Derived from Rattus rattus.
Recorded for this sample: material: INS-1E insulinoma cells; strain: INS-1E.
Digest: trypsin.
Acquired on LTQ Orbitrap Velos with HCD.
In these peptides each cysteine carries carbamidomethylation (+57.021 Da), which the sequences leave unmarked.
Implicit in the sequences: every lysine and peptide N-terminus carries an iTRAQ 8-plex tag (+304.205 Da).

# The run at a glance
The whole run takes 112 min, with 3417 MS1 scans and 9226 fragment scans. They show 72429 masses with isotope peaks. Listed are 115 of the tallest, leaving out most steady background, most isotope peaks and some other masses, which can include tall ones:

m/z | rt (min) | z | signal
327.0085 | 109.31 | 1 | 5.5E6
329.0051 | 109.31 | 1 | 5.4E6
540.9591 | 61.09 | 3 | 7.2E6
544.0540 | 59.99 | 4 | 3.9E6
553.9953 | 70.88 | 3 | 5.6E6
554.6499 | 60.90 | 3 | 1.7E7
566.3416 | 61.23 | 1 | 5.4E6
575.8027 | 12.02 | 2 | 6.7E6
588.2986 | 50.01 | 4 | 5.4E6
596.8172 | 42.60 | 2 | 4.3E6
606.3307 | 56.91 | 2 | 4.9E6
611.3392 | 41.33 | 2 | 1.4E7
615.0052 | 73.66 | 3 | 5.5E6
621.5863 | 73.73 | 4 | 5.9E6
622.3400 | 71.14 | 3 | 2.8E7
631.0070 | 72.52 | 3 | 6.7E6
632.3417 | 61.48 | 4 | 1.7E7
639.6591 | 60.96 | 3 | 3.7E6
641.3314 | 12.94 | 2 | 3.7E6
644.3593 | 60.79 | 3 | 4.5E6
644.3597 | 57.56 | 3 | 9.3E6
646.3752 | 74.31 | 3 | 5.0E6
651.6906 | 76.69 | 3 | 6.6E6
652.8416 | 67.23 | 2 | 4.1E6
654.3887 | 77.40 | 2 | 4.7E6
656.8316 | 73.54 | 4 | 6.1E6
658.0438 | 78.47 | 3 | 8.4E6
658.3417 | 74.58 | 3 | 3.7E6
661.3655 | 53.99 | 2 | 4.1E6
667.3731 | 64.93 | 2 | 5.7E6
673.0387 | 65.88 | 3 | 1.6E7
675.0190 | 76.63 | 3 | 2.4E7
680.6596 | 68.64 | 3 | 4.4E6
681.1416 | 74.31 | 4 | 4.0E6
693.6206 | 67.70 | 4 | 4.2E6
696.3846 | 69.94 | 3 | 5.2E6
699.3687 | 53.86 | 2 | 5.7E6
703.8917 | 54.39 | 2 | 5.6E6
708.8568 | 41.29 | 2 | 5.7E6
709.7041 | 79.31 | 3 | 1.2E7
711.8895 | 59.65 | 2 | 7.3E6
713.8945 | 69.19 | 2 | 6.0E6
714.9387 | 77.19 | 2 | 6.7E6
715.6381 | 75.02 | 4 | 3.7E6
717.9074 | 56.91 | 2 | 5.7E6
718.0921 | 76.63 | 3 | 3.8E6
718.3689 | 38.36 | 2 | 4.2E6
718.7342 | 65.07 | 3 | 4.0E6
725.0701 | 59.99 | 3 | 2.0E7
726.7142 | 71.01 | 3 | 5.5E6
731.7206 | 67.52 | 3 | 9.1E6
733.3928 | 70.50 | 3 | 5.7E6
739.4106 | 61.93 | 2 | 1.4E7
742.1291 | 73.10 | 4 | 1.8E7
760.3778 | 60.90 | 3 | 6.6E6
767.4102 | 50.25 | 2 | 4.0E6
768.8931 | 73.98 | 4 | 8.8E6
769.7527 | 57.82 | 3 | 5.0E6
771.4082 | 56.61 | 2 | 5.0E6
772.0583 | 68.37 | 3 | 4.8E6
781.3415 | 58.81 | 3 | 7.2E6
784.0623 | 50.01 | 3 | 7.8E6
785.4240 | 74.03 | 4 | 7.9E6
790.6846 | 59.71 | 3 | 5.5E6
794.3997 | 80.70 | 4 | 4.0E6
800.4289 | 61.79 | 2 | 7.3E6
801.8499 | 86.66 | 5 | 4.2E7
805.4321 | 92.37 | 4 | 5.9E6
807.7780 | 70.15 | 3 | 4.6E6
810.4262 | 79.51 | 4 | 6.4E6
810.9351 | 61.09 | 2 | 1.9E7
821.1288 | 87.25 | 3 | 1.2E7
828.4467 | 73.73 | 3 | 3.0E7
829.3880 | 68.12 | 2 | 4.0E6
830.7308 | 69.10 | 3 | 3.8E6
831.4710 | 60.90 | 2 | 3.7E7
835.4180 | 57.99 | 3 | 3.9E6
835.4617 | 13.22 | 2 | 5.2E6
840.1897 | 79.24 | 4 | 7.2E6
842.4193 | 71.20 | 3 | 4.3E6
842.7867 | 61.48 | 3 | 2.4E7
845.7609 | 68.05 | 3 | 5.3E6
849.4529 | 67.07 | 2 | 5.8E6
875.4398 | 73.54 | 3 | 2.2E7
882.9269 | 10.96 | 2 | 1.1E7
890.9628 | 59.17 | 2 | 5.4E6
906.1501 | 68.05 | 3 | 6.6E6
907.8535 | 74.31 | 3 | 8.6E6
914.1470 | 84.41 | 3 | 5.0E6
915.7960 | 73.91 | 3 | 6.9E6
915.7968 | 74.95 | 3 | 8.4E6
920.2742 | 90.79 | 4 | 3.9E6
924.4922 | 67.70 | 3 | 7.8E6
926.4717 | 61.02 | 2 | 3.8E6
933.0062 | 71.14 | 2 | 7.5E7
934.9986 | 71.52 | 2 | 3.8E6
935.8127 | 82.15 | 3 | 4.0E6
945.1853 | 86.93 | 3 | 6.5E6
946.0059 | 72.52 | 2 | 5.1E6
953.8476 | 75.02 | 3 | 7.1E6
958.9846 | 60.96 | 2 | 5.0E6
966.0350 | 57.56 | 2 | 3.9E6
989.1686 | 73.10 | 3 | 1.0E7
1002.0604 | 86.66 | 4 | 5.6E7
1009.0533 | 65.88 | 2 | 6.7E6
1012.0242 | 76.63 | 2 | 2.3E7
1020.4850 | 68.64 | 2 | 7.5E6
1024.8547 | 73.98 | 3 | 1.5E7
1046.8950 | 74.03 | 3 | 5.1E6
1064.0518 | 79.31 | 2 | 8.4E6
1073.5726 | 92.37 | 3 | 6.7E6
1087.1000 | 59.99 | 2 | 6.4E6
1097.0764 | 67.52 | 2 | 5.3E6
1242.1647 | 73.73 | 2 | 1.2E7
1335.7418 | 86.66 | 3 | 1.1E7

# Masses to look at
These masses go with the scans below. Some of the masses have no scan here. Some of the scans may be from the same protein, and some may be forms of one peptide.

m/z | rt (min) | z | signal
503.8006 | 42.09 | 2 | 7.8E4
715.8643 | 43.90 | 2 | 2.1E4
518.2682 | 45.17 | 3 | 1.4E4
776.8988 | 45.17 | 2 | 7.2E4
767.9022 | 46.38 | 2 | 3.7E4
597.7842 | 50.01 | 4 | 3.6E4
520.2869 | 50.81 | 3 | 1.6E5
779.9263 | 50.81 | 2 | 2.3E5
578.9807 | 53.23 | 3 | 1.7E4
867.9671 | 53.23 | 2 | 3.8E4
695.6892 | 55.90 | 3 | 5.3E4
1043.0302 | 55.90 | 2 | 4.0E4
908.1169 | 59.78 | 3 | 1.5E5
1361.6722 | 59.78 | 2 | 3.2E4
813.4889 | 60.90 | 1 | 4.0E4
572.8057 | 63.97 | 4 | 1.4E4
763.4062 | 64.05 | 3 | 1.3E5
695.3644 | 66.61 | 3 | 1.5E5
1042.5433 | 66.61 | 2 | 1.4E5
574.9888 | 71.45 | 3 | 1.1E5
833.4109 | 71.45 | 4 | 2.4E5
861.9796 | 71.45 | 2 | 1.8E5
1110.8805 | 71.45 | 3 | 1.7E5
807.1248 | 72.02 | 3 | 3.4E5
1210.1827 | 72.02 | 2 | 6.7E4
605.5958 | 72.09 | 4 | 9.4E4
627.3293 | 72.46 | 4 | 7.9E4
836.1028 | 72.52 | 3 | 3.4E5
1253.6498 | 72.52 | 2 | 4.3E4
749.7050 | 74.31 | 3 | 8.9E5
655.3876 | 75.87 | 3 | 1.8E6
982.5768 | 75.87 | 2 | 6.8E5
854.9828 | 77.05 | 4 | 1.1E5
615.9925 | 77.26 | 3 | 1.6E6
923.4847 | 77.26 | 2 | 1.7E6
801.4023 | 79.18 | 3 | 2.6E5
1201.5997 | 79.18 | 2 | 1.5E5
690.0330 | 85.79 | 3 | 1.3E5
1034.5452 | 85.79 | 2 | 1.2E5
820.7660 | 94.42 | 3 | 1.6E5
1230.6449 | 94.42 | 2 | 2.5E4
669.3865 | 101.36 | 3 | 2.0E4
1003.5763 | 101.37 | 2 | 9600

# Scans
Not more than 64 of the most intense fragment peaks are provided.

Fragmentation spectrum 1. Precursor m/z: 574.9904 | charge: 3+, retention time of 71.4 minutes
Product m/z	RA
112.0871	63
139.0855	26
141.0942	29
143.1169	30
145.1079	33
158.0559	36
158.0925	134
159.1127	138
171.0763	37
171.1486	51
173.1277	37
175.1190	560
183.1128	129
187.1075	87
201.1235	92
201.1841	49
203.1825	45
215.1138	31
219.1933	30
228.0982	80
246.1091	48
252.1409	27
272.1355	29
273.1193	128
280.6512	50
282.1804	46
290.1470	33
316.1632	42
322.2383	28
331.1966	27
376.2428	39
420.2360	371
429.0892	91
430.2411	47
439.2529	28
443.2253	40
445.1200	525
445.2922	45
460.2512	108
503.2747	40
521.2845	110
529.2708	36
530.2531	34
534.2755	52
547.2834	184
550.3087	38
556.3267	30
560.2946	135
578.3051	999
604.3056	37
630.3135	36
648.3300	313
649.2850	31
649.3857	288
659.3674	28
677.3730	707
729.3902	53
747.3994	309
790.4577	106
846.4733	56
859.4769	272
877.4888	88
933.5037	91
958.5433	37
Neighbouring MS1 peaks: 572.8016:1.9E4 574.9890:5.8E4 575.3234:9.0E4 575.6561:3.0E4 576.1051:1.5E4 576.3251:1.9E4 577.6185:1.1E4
Potential peptides:
  DTGVISVVTSGLDR 99%
Protein: Cadherin-1 (Cdh1, Q9R0T4, Rattus norvegicus)
Fragment annotation:
- imm. R-NH3, 112.0871
- y1-NH3, 158.0925
- int. SV-CO, 159.1127
- int. IS-CO, 173.1277
- y1, 175.1190
- int. IS-H2O, 183.1128
- int. SV, 187.1075
- int. IS, 201.1235
- int. TSG-H2O, 228.0982
- int. TSG, 246.1091
- y2-H2O, 272.1355
- y2-NH3, 273.1193
- y2, 290.1470
- y6-NH3 2+, 316.1632
- b1, 420.2360
- y4-NH3, 443.2253
- y4, 460.2512
- b2-H2O, 503.2747
- b2, 521.2845
- y5-H2O, 529.2708
- y5-NH3, 530.2531
- y5, 547.2834
- a3, 550.3087
- b3-H2O, 560.2946
- b3, 578.3051
- y6-H2O, 630.3135
- y6, 648.3300
- a4, 649.3857
- b4-H2O, 659.3674
- b4, 677.3730
- y7-H2O, 729.3902
- y7, 747.3994
- b5, 790.4577
- y8, 846.4733
- b6-H2O, 859.4769
- b6, 877.4888
- y9, 933.5037
- b7-H2O, 958.5433

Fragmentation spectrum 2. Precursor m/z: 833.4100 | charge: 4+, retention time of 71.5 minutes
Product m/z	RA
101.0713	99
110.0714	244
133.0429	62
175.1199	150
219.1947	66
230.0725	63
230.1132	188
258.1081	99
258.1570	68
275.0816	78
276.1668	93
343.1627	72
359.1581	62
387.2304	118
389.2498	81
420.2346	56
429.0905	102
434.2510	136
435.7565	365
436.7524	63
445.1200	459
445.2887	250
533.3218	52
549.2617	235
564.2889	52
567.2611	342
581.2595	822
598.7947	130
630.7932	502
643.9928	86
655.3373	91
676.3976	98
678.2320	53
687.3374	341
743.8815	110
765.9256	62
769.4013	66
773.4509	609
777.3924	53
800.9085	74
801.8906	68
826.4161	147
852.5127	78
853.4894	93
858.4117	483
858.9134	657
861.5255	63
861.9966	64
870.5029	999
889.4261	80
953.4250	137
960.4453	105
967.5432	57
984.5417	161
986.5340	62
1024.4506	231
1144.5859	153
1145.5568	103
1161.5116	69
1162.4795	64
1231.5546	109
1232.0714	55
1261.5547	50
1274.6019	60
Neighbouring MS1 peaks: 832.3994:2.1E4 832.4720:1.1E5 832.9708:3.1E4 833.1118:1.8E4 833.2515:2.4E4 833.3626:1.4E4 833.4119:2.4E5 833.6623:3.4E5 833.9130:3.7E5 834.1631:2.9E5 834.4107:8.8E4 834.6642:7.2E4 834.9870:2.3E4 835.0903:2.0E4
Potential peptides:
  EEM(ox)QDAHVILNDITQECNPPSSLITR 99%
Protein: Integrin-linked kinase-associated serine/threonine phosphatase 2C (Ilkap, Q9Z1Z6, Rattus norvegicus)
Fragment annotation:
- imm. Q, 101.0713
- imm. H, 110.0714
- imm. C(cam), 133.0429
- y1, 175.1199
- int. ND, 230.0725
- int. TQ, 230.1132
- int. QE, 258.1081
- y2-H2O, 258.1570
- int. CN, 275.0816
- y2, 276.1668
- int. LND, 343.1627
- int. TQE, 359.1581
- y7 2+, 387.2304
- y3, 389.2498
- b1, 434.2510
- y8 2+, 435.7565
- b7 2+, 581.2595
- b8 2+, 630.7932
- y6, 676.3976
- b9 2+, 687.3374
- b10 2+, 743.8815
- y7, 773.4509
- b11 2+, 800.9085
- y8-NH3, 853.4894
- b12 2+, 858.4117
- b12 2+ iso1, 858.9134
- y8, 870.5029
- b5-CH4SO, 889.4261
- b5, 953.4250
- b6-CH4SO, 960.4453
- y9, 984.5417
- b6, 1024.4506
- y10, 1144.5859
- b7, 1161.5116

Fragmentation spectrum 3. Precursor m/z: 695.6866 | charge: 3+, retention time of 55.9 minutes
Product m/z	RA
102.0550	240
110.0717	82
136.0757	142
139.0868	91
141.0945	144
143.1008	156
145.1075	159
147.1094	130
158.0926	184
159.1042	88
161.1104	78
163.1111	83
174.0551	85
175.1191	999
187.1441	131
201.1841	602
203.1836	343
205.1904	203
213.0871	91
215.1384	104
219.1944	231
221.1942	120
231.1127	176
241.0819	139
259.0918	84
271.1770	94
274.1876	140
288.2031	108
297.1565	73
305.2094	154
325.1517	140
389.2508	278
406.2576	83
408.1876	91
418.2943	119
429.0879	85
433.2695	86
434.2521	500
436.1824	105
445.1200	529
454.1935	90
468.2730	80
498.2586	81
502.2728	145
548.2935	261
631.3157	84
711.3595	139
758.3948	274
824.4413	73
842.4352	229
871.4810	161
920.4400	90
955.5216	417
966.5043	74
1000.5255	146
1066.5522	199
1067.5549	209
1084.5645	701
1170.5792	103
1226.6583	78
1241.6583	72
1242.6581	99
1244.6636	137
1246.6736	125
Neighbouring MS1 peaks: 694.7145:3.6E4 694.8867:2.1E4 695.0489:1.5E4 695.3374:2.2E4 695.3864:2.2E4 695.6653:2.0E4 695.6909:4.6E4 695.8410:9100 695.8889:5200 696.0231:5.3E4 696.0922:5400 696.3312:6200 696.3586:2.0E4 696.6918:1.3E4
Potential peptides:
  QDYLNGAVSGSVQATDR 90%
Protein: E2 ubiquitin-conjugating enzyme (Ube2q1, F7FI50, Rattus norvegicus)
Fragment annotation:
- imm. Y, 136.0757
- y1-NH3, 158.0926
- y1, 175.1191
- whole tag, 305.2094
- b1, 433.2695
- b2, 548.2935
- y13 2+, 631.3157
- b3, 711.3595
- b4, 824.4413
- y9, 920.4400
- b7, 1066.5522
- b7 iso1, 1067.5549

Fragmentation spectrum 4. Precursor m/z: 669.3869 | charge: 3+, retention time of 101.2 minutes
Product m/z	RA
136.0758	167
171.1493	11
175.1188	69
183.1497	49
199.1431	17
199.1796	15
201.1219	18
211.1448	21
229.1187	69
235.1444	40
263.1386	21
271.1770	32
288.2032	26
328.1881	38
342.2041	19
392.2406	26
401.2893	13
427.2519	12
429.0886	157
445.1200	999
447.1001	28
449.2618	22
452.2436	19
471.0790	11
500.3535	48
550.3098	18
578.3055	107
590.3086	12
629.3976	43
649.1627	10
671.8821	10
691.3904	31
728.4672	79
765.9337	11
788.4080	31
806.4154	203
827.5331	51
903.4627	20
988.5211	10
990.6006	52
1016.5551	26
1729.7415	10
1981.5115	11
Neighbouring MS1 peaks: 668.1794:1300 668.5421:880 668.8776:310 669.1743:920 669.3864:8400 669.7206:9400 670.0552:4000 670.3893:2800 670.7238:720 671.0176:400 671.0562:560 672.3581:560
Potential peptides:
  SGELDPLYVVEVLLR 99%
Protein: Exosome RNA helicase MTR4 (Mtrex, A0A8I5ZXU0, Rattus norvegicus)
Fragment annotation:
- imm. Y, 136.0758
- y1, 175.1188
- y2-NH3, 271.1770
- y2, 288.2032
- int. VVE, 328.1881
- int. EVL, 342.2041
- b1, 392.2406
- y3, 401.2893
- int. VVEV, 427.2519
- b2, 449.2618
- y4, 500.3535
- a3, 550.3098
- b3, 578.3055
- y5, 629.3976
- b4, 691.3904
- y6, 728.4672
- b5-H2O, 788.4080
- b5, 806.4154
- y7, 827.5331
- b6, 903.4627
- y8, 990.6006
- b7, 1016.5551

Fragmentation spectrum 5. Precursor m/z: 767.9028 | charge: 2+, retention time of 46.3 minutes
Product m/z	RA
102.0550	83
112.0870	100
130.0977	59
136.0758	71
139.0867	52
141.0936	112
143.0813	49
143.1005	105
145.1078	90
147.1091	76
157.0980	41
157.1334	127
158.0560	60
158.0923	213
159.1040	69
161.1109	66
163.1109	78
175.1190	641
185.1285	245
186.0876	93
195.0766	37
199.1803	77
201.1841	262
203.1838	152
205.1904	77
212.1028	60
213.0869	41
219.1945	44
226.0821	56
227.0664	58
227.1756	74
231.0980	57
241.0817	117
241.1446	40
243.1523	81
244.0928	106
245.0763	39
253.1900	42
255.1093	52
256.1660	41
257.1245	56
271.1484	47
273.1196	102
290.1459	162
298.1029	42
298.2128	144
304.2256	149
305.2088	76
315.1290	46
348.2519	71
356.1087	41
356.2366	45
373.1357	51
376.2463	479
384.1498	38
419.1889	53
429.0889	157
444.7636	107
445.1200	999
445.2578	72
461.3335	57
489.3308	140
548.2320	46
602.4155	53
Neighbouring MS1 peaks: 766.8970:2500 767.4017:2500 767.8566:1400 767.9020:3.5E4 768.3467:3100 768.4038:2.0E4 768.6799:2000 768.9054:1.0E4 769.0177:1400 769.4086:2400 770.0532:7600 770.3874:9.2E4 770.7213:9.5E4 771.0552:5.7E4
Potential peptides:
  ALLAANEEEDR 99%
Protein: Nucleolar MIF4G domain-containing protein 1 (Nom1, A0A8I6AUC8, Rattus norvegicus)
Fragment annotation:
- imm. E, 102.0550
- imm. R-NH3, 112.0870
- y1-NH3, 158.0923
- y1, 175.1190
- int. LAA, 256.1660
- int. AAN, 257.1245
- y2-NH3, 273.1196
- y2, 290.1459
- int. LLA, 298.2128
- whole tag, 305.2088
- int. ANE, 315.1290
- a1, 348.2519
- int. NEE, 373.1357
- b1, 376.2463
- y3, 419.1889
- a2, 461.3335
- b2, 489.3308
- y4, 548.2320
- b3, 602.4155

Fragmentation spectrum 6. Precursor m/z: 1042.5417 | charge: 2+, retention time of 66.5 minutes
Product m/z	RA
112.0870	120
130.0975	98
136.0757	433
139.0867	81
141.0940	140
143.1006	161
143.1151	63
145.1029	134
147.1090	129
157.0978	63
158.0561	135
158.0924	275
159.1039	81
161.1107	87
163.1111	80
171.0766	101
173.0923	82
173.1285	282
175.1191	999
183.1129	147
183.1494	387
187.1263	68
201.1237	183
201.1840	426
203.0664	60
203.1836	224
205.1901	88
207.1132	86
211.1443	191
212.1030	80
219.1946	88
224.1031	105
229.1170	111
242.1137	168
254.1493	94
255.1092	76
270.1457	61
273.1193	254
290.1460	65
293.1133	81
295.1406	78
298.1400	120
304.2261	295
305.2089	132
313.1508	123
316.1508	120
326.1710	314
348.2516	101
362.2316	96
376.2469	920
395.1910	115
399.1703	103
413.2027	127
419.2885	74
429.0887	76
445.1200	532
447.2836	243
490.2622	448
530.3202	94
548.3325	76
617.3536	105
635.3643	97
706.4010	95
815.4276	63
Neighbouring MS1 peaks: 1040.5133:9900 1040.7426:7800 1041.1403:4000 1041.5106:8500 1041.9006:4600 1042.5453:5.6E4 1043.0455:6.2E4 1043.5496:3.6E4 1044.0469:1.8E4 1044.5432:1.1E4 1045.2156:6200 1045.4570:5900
Potential peptides:
  AATSAVTAYEPLDSLDR 99%
Protein: RNA-binding protein 15 (Rbm15, M0R3Z8, Rattus norvegicus)
Fragment annotation:
- imm. R-NH3, 112.0870
- imm. Y, 136.0757
- y1-NH3, 158.0924
- y1, 175.1191
- y2-NH3, 273.1193
- y2, 290.1460
- int. LDS-H2O, 298.1400
- whole tag, 305.2089
- int. LDS, 316.1508
- int. PLD, 326.1710
- a1, 348.2516
- b1, 376.2469
- int. PLDS, 413.2027
- a2, 419.2885
- b2, 447.2836
- y4, 490.2622
- b3-H2O, 530.3202
- b3, 548.3325
- b4-H2O, 617.3536
- b4, 635.3643
- b5, 706.4010
- y7, 815.4276

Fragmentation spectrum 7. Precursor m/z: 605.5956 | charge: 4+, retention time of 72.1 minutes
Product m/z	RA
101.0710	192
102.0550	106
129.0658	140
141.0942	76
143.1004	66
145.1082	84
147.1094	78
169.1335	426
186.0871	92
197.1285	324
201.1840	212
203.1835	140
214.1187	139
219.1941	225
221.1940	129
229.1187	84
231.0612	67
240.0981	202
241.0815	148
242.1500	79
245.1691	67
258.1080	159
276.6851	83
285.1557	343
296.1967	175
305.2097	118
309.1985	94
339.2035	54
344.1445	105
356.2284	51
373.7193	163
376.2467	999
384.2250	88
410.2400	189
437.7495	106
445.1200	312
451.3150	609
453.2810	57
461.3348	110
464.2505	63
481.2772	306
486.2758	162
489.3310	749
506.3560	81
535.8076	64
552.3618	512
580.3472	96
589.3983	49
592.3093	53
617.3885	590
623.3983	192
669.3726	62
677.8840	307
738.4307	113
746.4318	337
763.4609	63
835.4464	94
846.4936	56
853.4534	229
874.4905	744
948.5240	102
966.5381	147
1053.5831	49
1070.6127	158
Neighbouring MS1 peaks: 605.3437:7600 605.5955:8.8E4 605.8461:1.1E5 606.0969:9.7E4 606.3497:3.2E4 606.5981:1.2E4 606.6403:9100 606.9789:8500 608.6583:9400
Potential peptides:
  ALQEQPVVNAVIDDATK 99%
Protein: Dihydrolipoyllysine-residue succinyltransferase component of 2-oxoglutarate dehydrogenase complex, mitochondrial (Dlst, Q01205, Rattus norvegicus)
Fragment annotation:
- imm. Q, 101.0710
- imm. E, 102.0550
- int. PV-CO, 169.1335
- int. NA, 186.0871
- int. PV, 197.1285
- int. VN, 214.1187
- int. ID, 229.1187
- int. DD, 231.0612
- int. QE-H2O, 240.0981
- int. LQ, 242.1500
- int. QE, 258.1080
- y2 2+, 276.6851
- int. VNA, 285.1557
- int. PVV, 296.1967
- whole tag, 305.2097
- int. IDD, 344.1445
- b1, 376.2467
- int. VVNA, 384.2250
- int. PVVN, 410.2400
- y1, 451.3150
- a2, 461.3348
- int. PVVNA, 481.2772
- b2, 489.3310
- y2, 552.3618
- int. PVVNAV, 580.3472
- a3, 589.3983
- b3, 617.3885
- y3, 623.3983
- y4, 738.4307
- b4, 746.4318
- y5-H2O, 835.4464
- a5, 846.4936
- y5, 853.4534
- b5, 874.4905
- y6-H2O, 948.5240
- y6, 966.5381
- b7-NH3, 1053.5831
- b7, 1070.6127

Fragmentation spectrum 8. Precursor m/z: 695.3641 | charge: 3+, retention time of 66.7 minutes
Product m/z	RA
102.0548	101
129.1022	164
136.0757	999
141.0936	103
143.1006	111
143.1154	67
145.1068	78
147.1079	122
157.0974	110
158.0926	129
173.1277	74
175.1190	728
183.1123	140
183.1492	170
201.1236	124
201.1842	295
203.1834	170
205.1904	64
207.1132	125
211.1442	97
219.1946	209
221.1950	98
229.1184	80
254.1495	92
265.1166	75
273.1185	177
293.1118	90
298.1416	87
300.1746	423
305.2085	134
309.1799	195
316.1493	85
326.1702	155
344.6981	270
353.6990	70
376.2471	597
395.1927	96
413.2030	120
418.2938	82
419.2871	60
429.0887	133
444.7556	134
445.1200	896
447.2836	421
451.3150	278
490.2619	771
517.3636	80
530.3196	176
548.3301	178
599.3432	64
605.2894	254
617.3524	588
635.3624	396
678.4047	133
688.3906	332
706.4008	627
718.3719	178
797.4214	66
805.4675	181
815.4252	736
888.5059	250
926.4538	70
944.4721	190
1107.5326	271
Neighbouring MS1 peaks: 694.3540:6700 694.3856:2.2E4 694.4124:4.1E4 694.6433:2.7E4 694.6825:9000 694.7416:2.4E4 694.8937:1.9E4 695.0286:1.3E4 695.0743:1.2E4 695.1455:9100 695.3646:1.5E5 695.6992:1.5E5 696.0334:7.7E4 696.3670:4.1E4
Same neutral mass as scan 6, in a different charge state and at about the same time. Recurring here: scan 6's b1, b2, b3, b4, b5, y1, y4 and y7.
Potential peptides:
  AATSAVTAYEPLDSLDR 99%
Protein: RNA-binding protein 15 (Rbm15, M0R3Z8, Rattus norvegicus)
Fragment annotation:
- imm. E, 102.0548
- imm. Y, 136.0757
- y1-NH3, 158.0926
- int. VT-CO, 173.1277
- y1, 175.1190
- int. VT-H2O, 183.1123
- int. PL-CO, 183.1492
- int. VT, 201.1236
- int. PL, 211.1442
- int. LD, 229.1184
- int. YE-CO, 265.1166
- y2-NH3, 273.1185
- int. YE, 293.1118
- int. LDS-H2O, 298.1416
- whole tag, 305.2085
- int. LDS, 316.1493
- int. PLD, 326.1702
- b1, 376.2471
- int. PLDS, 413.2030
- a2, 419.2871
- b2, 447.2836
- y4, 490.2619
- b3-H2O, 530.3196
- b3, 548.3301
- y5, 605.2894
- b4-H2O, 617.3524
- b4, 635.3624
- a5, 678.4047
- b5-H2O, 688.3906
- b5, 706.4008
- y6, 718.3719
- y7-H2O, 797.4214
- b6, 805.4675
- y7, 815.4252
- b7-H2O, 888.5059
- y8-H2O, 926.4538
- y8, 944.4721
- y9, 1107.5326

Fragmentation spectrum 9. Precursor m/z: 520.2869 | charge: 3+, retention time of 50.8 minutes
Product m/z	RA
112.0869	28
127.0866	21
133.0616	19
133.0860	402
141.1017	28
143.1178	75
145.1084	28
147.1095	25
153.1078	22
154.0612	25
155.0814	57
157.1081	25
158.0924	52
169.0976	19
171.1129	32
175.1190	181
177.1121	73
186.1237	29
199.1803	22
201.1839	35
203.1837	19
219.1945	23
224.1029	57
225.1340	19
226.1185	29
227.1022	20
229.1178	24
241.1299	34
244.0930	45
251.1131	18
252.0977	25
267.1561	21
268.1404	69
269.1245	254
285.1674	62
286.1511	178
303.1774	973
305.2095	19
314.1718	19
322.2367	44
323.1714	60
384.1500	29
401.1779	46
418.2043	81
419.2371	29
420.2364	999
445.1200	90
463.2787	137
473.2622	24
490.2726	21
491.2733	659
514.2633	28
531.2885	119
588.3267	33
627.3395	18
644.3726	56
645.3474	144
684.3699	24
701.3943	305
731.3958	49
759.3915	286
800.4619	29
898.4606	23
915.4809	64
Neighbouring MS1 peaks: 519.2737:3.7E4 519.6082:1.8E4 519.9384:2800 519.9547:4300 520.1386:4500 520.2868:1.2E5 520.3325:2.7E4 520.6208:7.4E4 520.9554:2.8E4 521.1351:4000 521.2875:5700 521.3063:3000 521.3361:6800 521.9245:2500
Potential peptides:
  DAPGNVGLLDQR 99%
Protein: Carboxylic ester hydrolase (Ache, A0A9K3Y822, Rattus norvegicus)
Fragment annotation:
- imm. R-NH3, 112.0869
- int. PG-CO, 127.0866
- int. AP-CO, 141.1017
- int. GL-CO, 143.1178
- int. PG, 155.0814
- y1-H2O, 157.1081
- y1-NH3, 158.0924
- int. AP, 169.0976
- int. GL, 171.1129
- y1, 175.1190
- int. APG, 226.1185
- int. LD, 229.1178
- int. DQ, 244.0930
- int. PGN, 269.1245
- y2-H2O, 285.1674
- y2-NH3, 286.1511
- y2, 303.1774
- whole tag, 305.2095
- y3-NH3, 401.1779
- y3, 418.2043
- b1, 420.2364
- a2, 463.2787
- b2-H2O, 473.2622
- b2, 491.2733
- y4-NH3, 514.2633
- y4, 531.2885
- b3, 588.3267
- b4-H2O, 627.3395
- y5, 644.3726
- b4, 645.3474
- y6-NH3, 684.3699
- y6, 701.3943
- a5, 731.3958
- b5, 759.3915
- y7, 800.4619
- b7-NH3, 898.4606
- b7, 915.4809

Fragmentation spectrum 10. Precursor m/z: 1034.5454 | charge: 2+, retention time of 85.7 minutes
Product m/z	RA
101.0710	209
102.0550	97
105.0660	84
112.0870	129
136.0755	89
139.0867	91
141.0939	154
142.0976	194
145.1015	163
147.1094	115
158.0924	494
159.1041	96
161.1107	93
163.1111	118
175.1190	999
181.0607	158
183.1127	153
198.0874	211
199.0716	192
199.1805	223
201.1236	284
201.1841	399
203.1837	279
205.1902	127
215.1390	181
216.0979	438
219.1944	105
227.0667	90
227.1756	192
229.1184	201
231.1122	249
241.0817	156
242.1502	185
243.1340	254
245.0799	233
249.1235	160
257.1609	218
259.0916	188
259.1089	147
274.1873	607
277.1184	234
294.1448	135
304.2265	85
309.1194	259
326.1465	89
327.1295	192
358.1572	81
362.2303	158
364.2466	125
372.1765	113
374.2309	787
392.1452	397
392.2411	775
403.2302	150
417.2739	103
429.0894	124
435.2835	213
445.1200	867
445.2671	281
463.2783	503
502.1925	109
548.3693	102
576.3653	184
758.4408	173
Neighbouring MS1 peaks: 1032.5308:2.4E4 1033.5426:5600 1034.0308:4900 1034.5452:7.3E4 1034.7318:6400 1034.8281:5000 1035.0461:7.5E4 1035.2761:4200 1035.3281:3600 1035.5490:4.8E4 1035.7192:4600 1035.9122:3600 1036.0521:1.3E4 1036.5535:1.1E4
Potential peptides:
  SALQSQFEDLLEEVR 99%
Protein: A-kinase anchoring protein 9 (Akap9, A0A0G2K548, Rattus norvegicus)
Fragment annotation:
- imm. Q, 101.0710
- imm. E, 102.0550
- imm. R-NH3, 112.0870
- y1-NH3, 158.0924
- y1, 175.1190
- y2-NH3, 257.1609
- y2, 274.1873
- int. EDL, 358.1572
- a1, 364.2466
- int. LEE, 372.1765
- int. FED, 392.1452
- b1, 392.2411
- y3, 403.2302
- a2, 435.2835
- b2-H2O, 445.2671
- b2, 463.2783
- a3, 548.3693
- b3, 576.3653
- y6, 758.4408

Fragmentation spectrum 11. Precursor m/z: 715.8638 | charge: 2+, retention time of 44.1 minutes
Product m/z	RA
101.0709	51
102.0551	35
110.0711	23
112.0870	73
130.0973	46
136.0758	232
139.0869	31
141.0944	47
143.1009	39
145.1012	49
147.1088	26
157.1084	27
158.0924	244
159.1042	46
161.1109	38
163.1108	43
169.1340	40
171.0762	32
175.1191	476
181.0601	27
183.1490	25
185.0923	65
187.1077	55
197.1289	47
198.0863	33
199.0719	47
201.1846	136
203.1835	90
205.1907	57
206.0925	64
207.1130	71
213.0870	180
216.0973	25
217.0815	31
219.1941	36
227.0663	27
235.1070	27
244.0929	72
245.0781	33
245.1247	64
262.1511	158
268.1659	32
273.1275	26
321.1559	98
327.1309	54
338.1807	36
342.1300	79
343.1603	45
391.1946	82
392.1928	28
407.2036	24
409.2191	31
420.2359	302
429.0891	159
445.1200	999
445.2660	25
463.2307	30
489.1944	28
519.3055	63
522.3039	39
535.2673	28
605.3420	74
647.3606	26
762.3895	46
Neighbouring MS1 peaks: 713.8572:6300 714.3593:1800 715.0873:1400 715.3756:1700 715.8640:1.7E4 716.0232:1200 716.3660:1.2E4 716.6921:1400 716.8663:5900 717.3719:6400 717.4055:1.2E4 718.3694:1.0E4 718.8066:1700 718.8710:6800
Potential peptides:
  DVQDM(ox)LAYR 99%
Protein: Putative GDP-L-fucose pyrophosphorylase (Fpgt, Q712G8, Rattus norvegicus)
Fragment annotation:
- imm. Q, 101.0709
- imm. R-NH3, 112.0870
- imm. Y, 136.0758
- y1-H2O, 157.1084
- y1-NH3, 158.0924
- y1, 175.1191
- y2-NH3, 321.1559
- y2, 338.1807
- int. VQD, 343.1603
- y3-NH3, 392.1928
- y3, 409.2191
- b1, 420.2359
- b2, 519.3055
- y4, 522.3039
- y5-CH4SO, 605.3420
- b3, 647.3606
- b4, 762.3895

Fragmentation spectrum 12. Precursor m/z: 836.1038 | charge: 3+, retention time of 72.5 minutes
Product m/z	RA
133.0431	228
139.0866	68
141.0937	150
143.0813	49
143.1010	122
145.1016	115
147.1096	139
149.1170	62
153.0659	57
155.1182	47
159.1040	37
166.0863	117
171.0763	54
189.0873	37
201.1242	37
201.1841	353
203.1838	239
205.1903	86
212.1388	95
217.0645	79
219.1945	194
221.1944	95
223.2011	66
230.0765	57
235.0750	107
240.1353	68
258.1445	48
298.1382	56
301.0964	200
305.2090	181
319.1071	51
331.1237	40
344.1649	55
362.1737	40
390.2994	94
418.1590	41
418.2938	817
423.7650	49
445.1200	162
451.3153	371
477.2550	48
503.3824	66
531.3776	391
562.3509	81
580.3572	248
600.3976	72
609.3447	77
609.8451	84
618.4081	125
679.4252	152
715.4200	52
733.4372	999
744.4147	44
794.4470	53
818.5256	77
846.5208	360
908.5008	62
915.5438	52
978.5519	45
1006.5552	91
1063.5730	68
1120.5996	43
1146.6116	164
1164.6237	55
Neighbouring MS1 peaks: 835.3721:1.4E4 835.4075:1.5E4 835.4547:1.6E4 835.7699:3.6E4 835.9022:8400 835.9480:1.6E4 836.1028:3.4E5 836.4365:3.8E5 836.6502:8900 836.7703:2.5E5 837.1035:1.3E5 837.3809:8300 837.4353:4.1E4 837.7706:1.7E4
Potential peptides:
  LLSDLCGTVM(ox)STNDVEK 99%
Protein: Programmed cell death protein 4 (Pdcd4, Q9JID1, Rattus norvegicus)
Fragment annotation:
- imm. C(cam), 133.0431
- int. ST-H2O, 171.0763
- int. ST, 189.0873
- int. LS, 201.1242
- int. M(ox)S-H2O, 217.0645
- int. ND, 230.0765
- int. M(ox)S, 235.0750
- int. GTV-H2O, 240.1353
- int. GTV, 258.1445
- int. CGT-H2O, 301.0964
- whole tag, 305.2090
- int. CGT, 319.1071
- int. TND, 331.1237
- a1, 390.2994
- int. STND, 418.1590
- b1, 418.2938
- y1, 451.3153
- a2, 503.3824
- b2, 531.3776
- y2-H2O, 562.3509
- y2, 580.3572
- b3-H2O, 600.3976
- b3, 618.4081
- y3, 679.4252
- b4-H2O, 715.4200
- b4, 733.4372
- y4, 794.4470
- a5, 818.5256
- b5, 846.5208
- y5, 908.5008
- a6, 978.5519
- b6, 1006.5552
- b7, 1063.5730
- b8-H2O, 1146.6116
- b8, 1164.6237

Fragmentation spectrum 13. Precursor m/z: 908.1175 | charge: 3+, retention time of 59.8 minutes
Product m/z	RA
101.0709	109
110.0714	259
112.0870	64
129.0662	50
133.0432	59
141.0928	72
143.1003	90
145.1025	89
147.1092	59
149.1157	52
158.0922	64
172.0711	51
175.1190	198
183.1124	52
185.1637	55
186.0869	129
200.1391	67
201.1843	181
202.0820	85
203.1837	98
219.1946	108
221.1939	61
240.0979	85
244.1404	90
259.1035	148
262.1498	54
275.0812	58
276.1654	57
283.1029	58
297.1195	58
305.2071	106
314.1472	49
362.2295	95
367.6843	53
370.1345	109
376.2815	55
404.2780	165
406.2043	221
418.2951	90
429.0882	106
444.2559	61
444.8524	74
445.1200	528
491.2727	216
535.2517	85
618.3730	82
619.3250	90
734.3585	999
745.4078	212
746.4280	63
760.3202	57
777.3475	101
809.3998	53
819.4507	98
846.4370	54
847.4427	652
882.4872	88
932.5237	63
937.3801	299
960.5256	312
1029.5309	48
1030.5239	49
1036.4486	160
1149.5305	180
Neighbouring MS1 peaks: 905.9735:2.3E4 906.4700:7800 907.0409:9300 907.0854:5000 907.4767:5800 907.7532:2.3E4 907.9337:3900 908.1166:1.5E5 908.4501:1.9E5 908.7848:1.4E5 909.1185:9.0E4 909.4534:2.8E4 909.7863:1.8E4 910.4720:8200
Potential peptides:
  GEQDLISNGQQVLVCNQEGSSR 99%
Protein: ATP-dependent (S)-NAD(P)H-hydrate dehydratase (Naxd, D4AAT7, Rattus norvegicus)
Fragment annotation:
- imm. Q, 101.0709
- imm. R-NH3, 112.0870
- imm. C(cam), 133.0432
- y1-NH3, 158.0922
- int. NG, 172.0711
- y1, 175.1190
- int. GQ, 186.0869
- int. SN, 202.0820
- y2-H2O, 244.1404
- int. SNG, 259.1035
- y2, 262.1498
- int. CN, 275.0812
- whole tag, 305.2071
- int. GQQ, 314.1472
- b1, 362.2295
- y4, 406.2043
- b2, 491.2727
- y5, 535.2517
- b3, 619.3250
- b4, 734.3585
- y7-NH3, 760.3202
- y7, 777.3475
- a5, 819.4507
- b5, 847.4427
- a6, 932.5237
- y8, 937.3801
- b6, 960.5256
- b7-NH3, 1030.5239
- y9, 1036.4486
- y10, 1149.5305

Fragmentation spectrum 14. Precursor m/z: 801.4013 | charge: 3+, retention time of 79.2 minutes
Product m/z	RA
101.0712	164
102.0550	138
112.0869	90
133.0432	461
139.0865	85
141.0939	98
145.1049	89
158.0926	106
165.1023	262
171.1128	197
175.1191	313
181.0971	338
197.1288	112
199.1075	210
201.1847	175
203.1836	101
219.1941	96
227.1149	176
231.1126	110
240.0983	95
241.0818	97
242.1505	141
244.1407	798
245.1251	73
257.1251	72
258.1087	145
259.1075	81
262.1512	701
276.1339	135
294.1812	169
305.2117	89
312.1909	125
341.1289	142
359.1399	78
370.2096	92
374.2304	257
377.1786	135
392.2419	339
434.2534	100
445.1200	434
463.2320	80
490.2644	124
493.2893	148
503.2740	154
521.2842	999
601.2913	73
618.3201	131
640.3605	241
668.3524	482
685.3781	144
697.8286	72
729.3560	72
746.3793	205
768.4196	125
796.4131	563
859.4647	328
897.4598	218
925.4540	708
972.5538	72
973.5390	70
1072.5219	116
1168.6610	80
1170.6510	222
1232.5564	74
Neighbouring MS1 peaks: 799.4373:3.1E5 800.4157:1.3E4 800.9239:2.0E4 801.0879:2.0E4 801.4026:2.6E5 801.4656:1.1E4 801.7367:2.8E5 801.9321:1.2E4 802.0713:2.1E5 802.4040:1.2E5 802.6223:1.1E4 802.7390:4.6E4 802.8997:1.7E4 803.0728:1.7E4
Potential peptides:
  SEFQEFCPTILQQLDSR 99%
Protein: Metal cation symporter ZIP14 (Slc39a14, A0A8I6ABU1, Rattus norvegicus)
Fragment annotation:
- imm. Q, 101.0712
- imm. E, 102.0550
- imm. R-NH3, 112.0869
- imm. C(cam), 133.0432
- y1-NH3, 158.0926
- int. PT-CO, 171.1128
- y1, 175.1191
- int. PT-H2O, 181.0971
- int. PT, 199.1075
- int. QE-H2O, 240.0983
- int. LQ, 242.1505
- y2-H2O, 244.1407
- y2-NH3, 245.1251
- int. QQ, 257.1251
- int. QE, 258.1087
- y2, 262.1512
- int. FQ, 276.1339
- int. PTI-H2O, 294.1812
- whole tag, 305.2117
- int. PTI, 312.1909
- int. CPT-H2O, 341.1289
- int. CPT, 359.1399
- int. LQQ, 370.2096
- y3, 377.1786
- b1, 392.2419
- y4, 490.2644
- a2, 493.2893
- b2-H2O, 503.2740
- b2, 521.2842
- y5-NH3, 601.2913
- y5, 618.3201
- a3, 640.3605
- b3, 668.3524
- y6-NH3, 729.3560
- y6, 746.3793
- a4, 768.4196
- b4, 796.4131
- y7, 859.4647
- a5, 897.4598
- b5, 925.4540
- y8, 972.5538
- b6, 1072.5219
- y10, 1170.6510
- b7, 1232.5564

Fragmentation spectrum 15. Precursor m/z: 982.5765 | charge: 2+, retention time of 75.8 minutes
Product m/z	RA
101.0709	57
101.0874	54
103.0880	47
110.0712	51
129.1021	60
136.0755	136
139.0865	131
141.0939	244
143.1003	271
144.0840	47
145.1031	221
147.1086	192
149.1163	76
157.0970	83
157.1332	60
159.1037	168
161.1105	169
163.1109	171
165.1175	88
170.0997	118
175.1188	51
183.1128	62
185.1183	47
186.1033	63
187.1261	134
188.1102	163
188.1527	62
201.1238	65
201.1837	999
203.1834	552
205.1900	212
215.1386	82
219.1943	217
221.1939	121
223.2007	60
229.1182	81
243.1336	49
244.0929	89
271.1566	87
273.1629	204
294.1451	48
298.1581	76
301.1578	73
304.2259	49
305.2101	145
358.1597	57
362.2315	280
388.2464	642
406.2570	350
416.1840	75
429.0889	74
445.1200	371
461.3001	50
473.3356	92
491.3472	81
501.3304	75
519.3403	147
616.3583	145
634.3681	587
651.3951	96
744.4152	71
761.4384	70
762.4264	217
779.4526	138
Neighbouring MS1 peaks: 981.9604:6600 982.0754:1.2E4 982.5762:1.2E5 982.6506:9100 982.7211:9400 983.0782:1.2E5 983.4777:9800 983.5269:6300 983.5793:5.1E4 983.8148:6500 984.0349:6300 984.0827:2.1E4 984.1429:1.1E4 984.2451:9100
Potential peptides:
  TLDQKLEDIALP 90%
Protein: Syntaxin-binding protein 2 (Stxbp2, Q62753, Rattus norvegicus)
Fragment annotation:
- imm. Q, 101.0709
- whole tag, 305.2101
- b1, 406.2570
- a2, 491.3472
- b2-H2O, 501.3304
- b2, 519.3403
- b3-H2O, 616.3583
- b3, 634.3681
- b4-H2O, 744.4152
- b4, 762.4264

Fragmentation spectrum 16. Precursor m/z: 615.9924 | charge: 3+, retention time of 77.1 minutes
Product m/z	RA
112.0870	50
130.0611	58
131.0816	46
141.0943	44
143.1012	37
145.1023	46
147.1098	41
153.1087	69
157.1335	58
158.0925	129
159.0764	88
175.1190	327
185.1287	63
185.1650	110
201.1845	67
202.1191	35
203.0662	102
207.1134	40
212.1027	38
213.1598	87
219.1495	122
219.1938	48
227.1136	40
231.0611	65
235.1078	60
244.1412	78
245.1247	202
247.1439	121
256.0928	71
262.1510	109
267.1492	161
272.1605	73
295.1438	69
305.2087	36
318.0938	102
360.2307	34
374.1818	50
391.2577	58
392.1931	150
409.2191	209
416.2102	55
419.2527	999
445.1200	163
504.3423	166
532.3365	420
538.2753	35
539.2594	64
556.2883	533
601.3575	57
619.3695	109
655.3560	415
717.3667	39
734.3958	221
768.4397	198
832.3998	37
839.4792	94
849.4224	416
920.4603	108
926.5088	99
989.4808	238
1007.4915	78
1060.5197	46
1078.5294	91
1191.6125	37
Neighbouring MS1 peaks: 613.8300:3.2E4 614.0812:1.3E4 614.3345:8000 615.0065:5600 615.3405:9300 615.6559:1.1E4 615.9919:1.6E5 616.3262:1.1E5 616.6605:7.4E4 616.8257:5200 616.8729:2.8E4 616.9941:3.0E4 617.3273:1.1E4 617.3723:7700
Potential peptides:
  NLSDDASALVFFSR 99%
Protein: Alpha-N-acetylgalactosaminidase (Naga, Q66H12, Rattus norvegicus)
Fragment annotation:
- imm. R-NH3, 112.0870
- int. AS-CO, 131.0816
- int. AL-CO, 157.1335
- y1-NH3, 158.0925
- int. AS, 159.0764
- y1, 175.1190
- int. AL, 185.1287
- int. LV-CO, 185.1650
- int. SD, 203.0662
- int. FS-CO, 207.1134
- int. LV, 213.1598
- int. VF-CO, 219.1495
- int. DD, 231.0611
- int. FS, 235.1078
- y2-H2O, 244.1412
- y2-NH3, 245.1247
- int. VF, 247.1439
- y2, 262.1510
- int. FF-CO, 267.1492
- int. SAL, 272.1605
- int. FF, 295.1438
- whole tag, 305.2087
- int. SDD, 318.0938
- int. LVF, 360.2307
- a1, 391.2577
- y3-NH3, 392.1931
- y3, 409.2191
- b1, 419.2527
- a2, 504.3423
- b2, 532.3365
- y4-H2O, 538.2753
- y4-NH3, 539.2594
- y4, 556.2883
- b3-H2O, 601.3575
- b3, 619.3695
- y5, 655.3560
- b4-NH3, 717.3667
- b4, 734.3958
- y6, 768.4397
- b5-NH3, 832.3998
- y7, 839.4792
- b5, 849.4224
- b6, 920.4603
- y8, 926.5088
- b7-H2O, 989.4808
- b7, 1007.4915
- b8-H2O, 1060.5197
- b8, 1078.5294
- b9, 1191.6125

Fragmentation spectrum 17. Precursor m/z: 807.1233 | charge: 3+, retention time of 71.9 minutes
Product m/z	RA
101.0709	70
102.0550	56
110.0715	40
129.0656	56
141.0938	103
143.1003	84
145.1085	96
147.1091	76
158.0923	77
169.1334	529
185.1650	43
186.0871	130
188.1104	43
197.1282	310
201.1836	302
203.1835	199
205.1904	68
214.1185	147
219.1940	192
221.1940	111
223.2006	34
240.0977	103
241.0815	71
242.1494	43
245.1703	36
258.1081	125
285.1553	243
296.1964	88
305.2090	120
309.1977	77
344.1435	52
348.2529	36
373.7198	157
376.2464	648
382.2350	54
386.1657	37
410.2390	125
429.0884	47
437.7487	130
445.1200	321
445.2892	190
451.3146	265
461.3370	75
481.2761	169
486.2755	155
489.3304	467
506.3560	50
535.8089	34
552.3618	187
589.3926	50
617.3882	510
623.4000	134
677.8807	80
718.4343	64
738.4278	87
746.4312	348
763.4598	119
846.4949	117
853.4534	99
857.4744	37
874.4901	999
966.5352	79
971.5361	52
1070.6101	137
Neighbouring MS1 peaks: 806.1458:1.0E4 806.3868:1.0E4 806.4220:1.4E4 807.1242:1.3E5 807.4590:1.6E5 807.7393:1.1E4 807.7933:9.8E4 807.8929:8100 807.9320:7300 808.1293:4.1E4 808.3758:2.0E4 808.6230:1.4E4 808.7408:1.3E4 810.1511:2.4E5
Same neutral mass as scan 7, in a different charge state and at about the same time. The peaks in common include scan 7's b5, b7, y1, y2, y3, y4, y5 and y6.
Potential peptides:
  ALQEQPVVNAVIDDATK 99%
Protein: Dihydrolipoyllysine-residue succinyltransferase component of 2-oxoglutarate dehydrogenase complex, mitochondrial (Dlst, Q01205, Rattus norvegicus)
Fragment annotation:
- imm. Q, 101.0709
- imm. E, 102.0550
- int. NA-CO, 158.0923
- int. PV-CO, 169.1334
- int. NA, 186.0871
- int. PV, 197.1282
- int. VN, 214.1185
- int. QE-H2O, 240.0977
- int. LQ, 242.1494
- int. QE, 258.1081
- int. VNA, 285.1553
- int. PVV, 296.1964
- whole tag, 305.2090
- int. IDD, 344.1435
- a1, 348.2529
- b1, 376.2464
- int. QEQ, 386.1657
- int. PVVN, 410.2390
- y1, 451.3146
- a2, 461.3370
- int. PVVNA, 481.2761
- b2, 489.3304
- y2, 552.3618
- a3, 589.3926
- b3, 617.3882
- y3, 623.4000
- a4, 718.4343
- y4, 738.4278
- b4, 746.4312
- a5, 846.4949
- y5, 853.4534
- b5, 874.4901
- y6, 966.5352
- b6, 971.5361
- b7, 1070.6101

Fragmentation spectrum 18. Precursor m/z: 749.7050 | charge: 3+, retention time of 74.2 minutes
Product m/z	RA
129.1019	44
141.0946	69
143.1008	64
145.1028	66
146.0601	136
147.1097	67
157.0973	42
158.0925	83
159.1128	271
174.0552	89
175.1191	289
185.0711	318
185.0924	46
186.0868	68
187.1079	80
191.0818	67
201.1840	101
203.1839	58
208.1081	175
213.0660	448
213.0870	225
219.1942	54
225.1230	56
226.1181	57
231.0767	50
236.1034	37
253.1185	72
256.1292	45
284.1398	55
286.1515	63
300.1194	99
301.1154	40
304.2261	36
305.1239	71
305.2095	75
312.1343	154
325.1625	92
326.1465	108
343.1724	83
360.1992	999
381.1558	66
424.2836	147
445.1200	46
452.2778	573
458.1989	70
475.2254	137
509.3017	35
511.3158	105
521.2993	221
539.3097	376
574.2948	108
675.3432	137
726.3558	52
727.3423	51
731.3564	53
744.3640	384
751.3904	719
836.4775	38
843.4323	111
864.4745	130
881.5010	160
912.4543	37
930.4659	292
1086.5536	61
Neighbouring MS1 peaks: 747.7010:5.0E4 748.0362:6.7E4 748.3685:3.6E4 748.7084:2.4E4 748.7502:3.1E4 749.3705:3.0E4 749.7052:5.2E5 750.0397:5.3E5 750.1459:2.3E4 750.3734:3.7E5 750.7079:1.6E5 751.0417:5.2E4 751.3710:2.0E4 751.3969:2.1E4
Potential peptides: no peptide assigned

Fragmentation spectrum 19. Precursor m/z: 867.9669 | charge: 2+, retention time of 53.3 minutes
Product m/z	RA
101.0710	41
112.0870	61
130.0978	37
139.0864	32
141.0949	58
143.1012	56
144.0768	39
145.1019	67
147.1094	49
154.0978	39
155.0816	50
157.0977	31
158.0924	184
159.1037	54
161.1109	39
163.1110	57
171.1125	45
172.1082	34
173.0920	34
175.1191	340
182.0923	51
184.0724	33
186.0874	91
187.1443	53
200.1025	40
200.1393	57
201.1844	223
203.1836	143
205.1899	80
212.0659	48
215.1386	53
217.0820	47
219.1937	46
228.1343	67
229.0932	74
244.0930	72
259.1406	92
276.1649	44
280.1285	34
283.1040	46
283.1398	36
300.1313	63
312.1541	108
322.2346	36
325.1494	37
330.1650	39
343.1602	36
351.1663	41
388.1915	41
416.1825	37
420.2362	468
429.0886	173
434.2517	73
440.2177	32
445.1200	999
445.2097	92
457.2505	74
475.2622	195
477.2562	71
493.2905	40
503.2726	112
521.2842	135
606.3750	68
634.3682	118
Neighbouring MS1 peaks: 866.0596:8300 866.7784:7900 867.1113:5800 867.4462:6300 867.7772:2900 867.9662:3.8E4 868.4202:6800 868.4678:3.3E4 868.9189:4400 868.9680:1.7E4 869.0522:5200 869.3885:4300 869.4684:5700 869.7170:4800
Potential peptides:
  DTLVANNLDQATR 99%
Protein: Structural maintenance of chromosomes protein (Smc4, A0A8I5ZMN6, Rattus norvegicus)
Fragment annotation:
- imm. Q, 101.0710
- imm. R-NH3, 112.0870
- y1-NH3, 158.0924
- y1, 175.1191
- y2-NH3, 259.1406
- y2, 276.1649
- int. ANN, 300.1313
- int. NLD, 343.1602
- b1, 420.2362
- y4-H2O, 457.2505
- y4, 475.2622
- a2, 493.2905
- b2-H2O, 503.2726
- b2, 521.2842
- a3, 606.3750
- b3, 634.3682

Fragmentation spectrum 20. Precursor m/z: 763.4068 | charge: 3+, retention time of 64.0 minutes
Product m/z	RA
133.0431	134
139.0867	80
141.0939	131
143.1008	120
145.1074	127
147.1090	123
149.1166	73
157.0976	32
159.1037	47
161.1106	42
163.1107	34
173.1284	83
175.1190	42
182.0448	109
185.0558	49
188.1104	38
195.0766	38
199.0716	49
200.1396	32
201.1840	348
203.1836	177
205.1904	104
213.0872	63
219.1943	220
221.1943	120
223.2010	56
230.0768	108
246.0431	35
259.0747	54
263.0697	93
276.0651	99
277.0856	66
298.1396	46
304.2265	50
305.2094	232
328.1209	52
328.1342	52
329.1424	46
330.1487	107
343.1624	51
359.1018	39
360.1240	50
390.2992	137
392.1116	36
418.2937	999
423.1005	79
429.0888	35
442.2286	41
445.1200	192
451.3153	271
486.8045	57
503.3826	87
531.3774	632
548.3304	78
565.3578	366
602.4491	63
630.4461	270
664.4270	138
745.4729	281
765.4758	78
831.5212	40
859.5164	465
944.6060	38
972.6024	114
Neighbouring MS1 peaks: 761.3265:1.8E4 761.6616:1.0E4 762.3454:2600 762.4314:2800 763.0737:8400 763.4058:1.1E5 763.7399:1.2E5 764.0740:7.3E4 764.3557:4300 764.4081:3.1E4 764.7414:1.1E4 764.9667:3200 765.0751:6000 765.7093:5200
Potential peptides:
  ILVDNLCDM(ox)ETVNK 99%
Protein: Protein phosphatase 1 regulatory subunit 12A (Ppp1r12a, Q10728, Rattus norvegicus)
Fragment annotation:
- imm. C(cam), 133.0431
- int. DN, 230.0768
- int. M(ox)E-H2O, 259.0747
- int. DM(ox), 263.0697
- int. CD, 276.0651
- int. M(ox)E, 277.0856
- whole tag, 305.2094
- int. VDN, 329.1424
- int. DNL, 343.1624
- a1, 390.2992
- int. DM(ox)E, 392.1116
- b1, 418.2937
- int. CDM(ox), 423.1005
- int. LVDN, 442.2286
- y1, 451.3153
- a2, 503.3826
- b2, 531.3774
- y2-NH3, 548.3304
- y2, 565.3578
- a3, 602.4491
- b3, 630.4461
- y3, 664.4270
- b4, 745.4729
- y4, 765.4758
- a5, 831.5212
- b5, 859.5164
- a6, 944.6060
- b6, 972.6024

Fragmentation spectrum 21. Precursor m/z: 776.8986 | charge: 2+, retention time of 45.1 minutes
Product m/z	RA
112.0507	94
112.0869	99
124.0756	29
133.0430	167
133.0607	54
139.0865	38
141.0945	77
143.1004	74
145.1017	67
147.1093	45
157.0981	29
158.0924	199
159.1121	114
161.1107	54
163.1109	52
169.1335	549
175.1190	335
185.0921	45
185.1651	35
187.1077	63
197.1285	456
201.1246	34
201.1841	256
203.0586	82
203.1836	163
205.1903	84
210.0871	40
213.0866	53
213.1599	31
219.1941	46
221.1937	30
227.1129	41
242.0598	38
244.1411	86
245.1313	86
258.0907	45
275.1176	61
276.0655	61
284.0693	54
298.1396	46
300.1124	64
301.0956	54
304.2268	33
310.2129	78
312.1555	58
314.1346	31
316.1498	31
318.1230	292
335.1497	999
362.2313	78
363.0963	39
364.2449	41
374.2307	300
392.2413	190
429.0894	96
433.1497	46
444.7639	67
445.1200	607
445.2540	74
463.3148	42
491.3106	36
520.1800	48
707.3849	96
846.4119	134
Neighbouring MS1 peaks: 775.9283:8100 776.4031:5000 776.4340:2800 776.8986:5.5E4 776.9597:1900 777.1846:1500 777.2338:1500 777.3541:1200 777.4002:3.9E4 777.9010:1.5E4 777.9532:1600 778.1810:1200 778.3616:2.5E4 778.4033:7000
Potential peptides:
  SVTDPVLSDCR 99%
Protein: tRNA wybutosine-synthesizing protein 4 (Lcmt2, Q5XIA3, Rattus norvegicus)
Fragment annotation:
- imm. R-NH3, 112.0869
- imm. C(cam), 133.0430
- y1-NH3, 158.0924
- y1, 175.1190
- int. VTD-H2O, 298.1396
- int. PVL, 310.2129
- int. DPV, 312.1555
- int. TDP, 314.1346
- int. VTD, 316.1498
- y2-NH3, 318.1230
- y2, 335.1497
- int. SDC, 363.0963
- a1, 364.2449
- b1, 392.2413
- y3-NH3, 433.1497
- a2, 463.3148
- b2, 491.3106
- y4-NH3, 520.1800
- b4, 707.3849
- y7, 846.4119

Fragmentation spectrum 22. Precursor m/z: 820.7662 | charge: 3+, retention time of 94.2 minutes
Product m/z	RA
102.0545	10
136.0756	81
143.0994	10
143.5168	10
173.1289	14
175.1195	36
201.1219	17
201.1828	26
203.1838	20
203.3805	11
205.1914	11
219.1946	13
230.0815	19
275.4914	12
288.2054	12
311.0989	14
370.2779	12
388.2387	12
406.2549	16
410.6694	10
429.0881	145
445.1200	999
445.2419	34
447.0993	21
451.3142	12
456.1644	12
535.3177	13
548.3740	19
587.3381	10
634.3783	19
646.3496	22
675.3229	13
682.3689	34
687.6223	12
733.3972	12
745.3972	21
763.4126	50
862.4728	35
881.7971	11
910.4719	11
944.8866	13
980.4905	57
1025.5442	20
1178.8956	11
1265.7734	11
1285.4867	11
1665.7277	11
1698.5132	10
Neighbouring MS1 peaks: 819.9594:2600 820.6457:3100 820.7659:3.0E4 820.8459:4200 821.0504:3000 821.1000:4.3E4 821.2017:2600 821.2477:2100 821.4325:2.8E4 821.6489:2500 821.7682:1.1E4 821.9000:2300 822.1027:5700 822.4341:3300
Potential peptides:
  TVEEVYM(ox)LSIESLAEVTAR 90%
Protein: Family with sequence similarity 114, member A1 (Fam114a1, A0A8I5ZXD6, Rattus norvegicus)
Fragment annotation:
- imm. E, 102.0545
- imm. Y, 136.0756
- y1, 175.1195
- b1, 406.2549
- b3, 634.3783
- y6, 646.3496
- b4-H2O, 745.3972
- b4, 763.4126
- b5, 862.4728
- b6, 1025.5442

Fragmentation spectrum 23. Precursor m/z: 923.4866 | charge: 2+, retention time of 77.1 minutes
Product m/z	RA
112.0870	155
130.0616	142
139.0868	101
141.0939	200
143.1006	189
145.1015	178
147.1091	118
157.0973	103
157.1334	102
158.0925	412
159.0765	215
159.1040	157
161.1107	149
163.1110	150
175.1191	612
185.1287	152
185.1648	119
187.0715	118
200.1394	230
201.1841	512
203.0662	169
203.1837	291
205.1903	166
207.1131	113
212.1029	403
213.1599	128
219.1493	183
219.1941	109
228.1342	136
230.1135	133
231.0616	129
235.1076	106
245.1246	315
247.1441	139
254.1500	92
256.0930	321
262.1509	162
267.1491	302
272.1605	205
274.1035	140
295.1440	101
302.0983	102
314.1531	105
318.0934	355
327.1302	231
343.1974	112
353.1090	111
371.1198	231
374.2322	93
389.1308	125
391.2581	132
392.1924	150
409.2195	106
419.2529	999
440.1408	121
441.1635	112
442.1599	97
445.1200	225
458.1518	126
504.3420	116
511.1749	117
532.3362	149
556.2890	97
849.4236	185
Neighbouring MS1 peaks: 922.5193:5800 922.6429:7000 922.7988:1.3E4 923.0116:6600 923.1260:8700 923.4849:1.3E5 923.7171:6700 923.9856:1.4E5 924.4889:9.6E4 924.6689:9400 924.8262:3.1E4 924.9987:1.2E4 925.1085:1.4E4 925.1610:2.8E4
The same neutral mass as scan 16, in a different charge state and at about the same time. Shared peaks include that scan's b1, b2, b5, y1, y2, y3 and y4.
Potential peptides:
  NLSDDASALVFFSR 99%
Protein: Alpha-N-acetylgalactosaminidase (Naga, Q66H12, Rattus norvegicus)
Fragment annotation:
- imm. R-NH3, 112.0870
- y1-NH3, 158.0925
- y1, 175.1191
- int. ASA-H2O, 212.1029
- int. ASA, 230.1135
- y2-NH3, 245.1246
- int. SAL-H2O, 254.1500
- int. DAS-H2O, 256.0930
- y2, 262.1509
- int. SAL, 272.1605
- int. DAS, 274.1035
- int. DDA, 302.0983
- int. SDD, 318.0934
- int. ASAL, 343.1974
- int. SDDA, 389.1308
- a1, 391.2581
- y3-NH3, 392.1924
- y3, 409.2195
- b1, 419.2529
- a2, 504.3420
- b2, 532.3362
- y4, 556.2890
- b5, 849.4236

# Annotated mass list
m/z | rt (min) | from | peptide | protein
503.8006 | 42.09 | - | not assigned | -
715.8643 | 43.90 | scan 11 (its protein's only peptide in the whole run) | DVQDM(ox)LAYR | Fpgt (rests on one peptide)
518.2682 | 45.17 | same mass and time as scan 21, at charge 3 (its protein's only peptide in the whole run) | SVTDPVLSDCR | Lcmt2 (rests on one peptide)
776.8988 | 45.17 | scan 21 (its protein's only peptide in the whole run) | SVTDPVLSDCR | Lcmt2 (rests on one peptide)
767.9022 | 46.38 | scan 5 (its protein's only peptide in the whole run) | ALLAANEEEDR | Nom1 (rests on one peptide)
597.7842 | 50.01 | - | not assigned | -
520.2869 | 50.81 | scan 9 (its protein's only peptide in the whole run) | DAPGNVGLLDQR | Ache (rests on one peptide)
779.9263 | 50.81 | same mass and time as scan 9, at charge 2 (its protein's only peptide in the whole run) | DAPGNVGLLDQR | Ache (rests on one peptide)
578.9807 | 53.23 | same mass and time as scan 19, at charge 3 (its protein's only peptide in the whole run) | DTLVANNLDQATR | Smc4 (rests on one peptide)
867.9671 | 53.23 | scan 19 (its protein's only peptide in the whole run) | DTLVANNLDQATR | Smc4 (rests on one peptide)
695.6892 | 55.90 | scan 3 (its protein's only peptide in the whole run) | QDYLNGAVSGSVQATDR | Ube2q1 (rests on one peptide)
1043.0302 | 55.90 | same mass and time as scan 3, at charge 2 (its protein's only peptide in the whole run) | QDYLNGAVSGSVQATDR | Ube2q1 (rests on one peptide)
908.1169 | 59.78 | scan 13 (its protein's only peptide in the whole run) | GEQDLISNGQQVLVCNQEGSSR | Naxd (rests on one peptide)
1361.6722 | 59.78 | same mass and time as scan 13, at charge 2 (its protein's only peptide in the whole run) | GEQDLISNGQQVLVCNQEGSSR | Naxd (rests on one peptide)
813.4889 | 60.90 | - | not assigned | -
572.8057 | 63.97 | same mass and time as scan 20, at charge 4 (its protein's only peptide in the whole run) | ILVDNLCDM(ox)ETVNK | Ppp1r12a (rests on one peptide)
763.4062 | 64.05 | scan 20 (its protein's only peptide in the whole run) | ILVDNLCDM(ox)ETVNK | Ppp1r12a (rests on one peptide)
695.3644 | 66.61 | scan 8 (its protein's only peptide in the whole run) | AATSAVTAYEPLDSLDR | Rbm15 (rests on one peptide)
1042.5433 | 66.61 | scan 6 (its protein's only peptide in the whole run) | AATSAVTAYEPLDSLDR | Rbm15 (rests on one peptide)
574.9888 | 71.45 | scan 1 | DTGVISVVTSGLDR | Cdh1
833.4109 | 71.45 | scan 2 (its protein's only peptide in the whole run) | EEM(ox)QDAHVILNDITQECNPPSSLITR | Ilkap (rests on one peptide)
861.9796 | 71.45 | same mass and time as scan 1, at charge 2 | DTGVISVVTSGLDR | Cdh1
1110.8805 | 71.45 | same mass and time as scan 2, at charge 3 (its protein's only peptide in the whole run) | EEM(ox)QDAHVILNDITQECNPPSSLITR | Ilkap (rests on one peptide)
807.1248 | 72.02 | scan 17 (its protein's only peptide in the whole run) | ALQEQPVVNAVIDDATK | Dlst (rests on one peptide)
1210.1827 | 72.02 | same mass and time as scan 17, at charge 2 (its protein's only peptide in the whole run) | ALQEQPVVNAVIDDATK | Dlst (rests on one peptide)
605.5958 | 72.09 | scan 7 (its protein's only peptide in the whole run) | ALQEQPVVNAVIDDATK | Dlst (rests on one peptide)
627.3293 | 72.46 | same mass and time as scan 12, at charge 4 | LLSDLCGTVM(ox)STNDVEK | Pdcd4
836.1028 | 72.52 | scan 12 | LLSDLCGTVM(ox)STNDVEK | Pdcd4
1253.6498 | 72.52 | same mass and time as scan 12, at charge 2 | LLSDLCGTVM(ox)STNDVEK | Pdcd4
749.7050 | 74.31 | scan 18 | not assigned | -
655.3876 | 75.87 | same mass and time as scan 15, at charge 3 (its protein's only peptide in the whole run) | TLDQKLEDIALP | Stxbp2 (rests on one peptide)
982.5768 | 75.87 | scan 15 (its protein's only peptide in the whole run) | TLDQKLEDIALP | Stxbp2 (rests on one peptide)
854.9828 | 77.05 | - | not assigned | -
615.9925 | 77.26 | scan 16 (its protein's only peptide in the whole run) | NLSDDASALVFFSR | Naga (rests on one peptide)
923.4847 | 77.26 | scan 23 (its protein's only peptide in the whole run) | NLSDDASALVFFSR | Naga (rests on one peptide)
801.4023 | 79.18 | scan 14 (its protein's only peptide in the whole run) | SEFQEFCPTILQQLDSR | Slc39a14 (rests on one peptide)
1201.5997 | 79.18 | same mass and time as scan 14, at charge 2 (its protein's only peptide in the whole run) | SEFQEFCPTILQQLDSR | Slc39a14 (rests on one peptide)
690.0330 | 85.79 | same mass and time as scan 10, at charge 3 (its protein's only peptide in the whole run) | SALQSQFEDLLEEVR | Akap9 (rests on one peptide)
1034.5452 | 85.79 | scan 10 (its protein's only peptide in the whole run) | SALQSQFEDLLEEVR | Akap9 (rests on one peptide)
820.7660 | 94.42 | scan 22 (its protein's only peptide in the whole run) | TVEEVYM(ox)LSIESLAEVTAR | Fam114a1 (rests on one peptide)
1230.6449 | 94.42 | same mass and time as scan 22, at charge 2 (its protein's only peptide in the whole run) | TVEEVYM(ox)LSIESLAEVTAR | Fam114a1 (rests on one peptide)
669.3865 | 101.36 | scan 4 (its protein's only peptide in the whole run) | SGELDPLYVVEVLLR | Mtrex (rests on one peptide)
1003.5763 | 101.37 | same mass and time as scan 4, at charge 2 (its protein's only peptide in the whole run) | SGELDPLYVVEVLLR | Mtrex (rests on one peptide)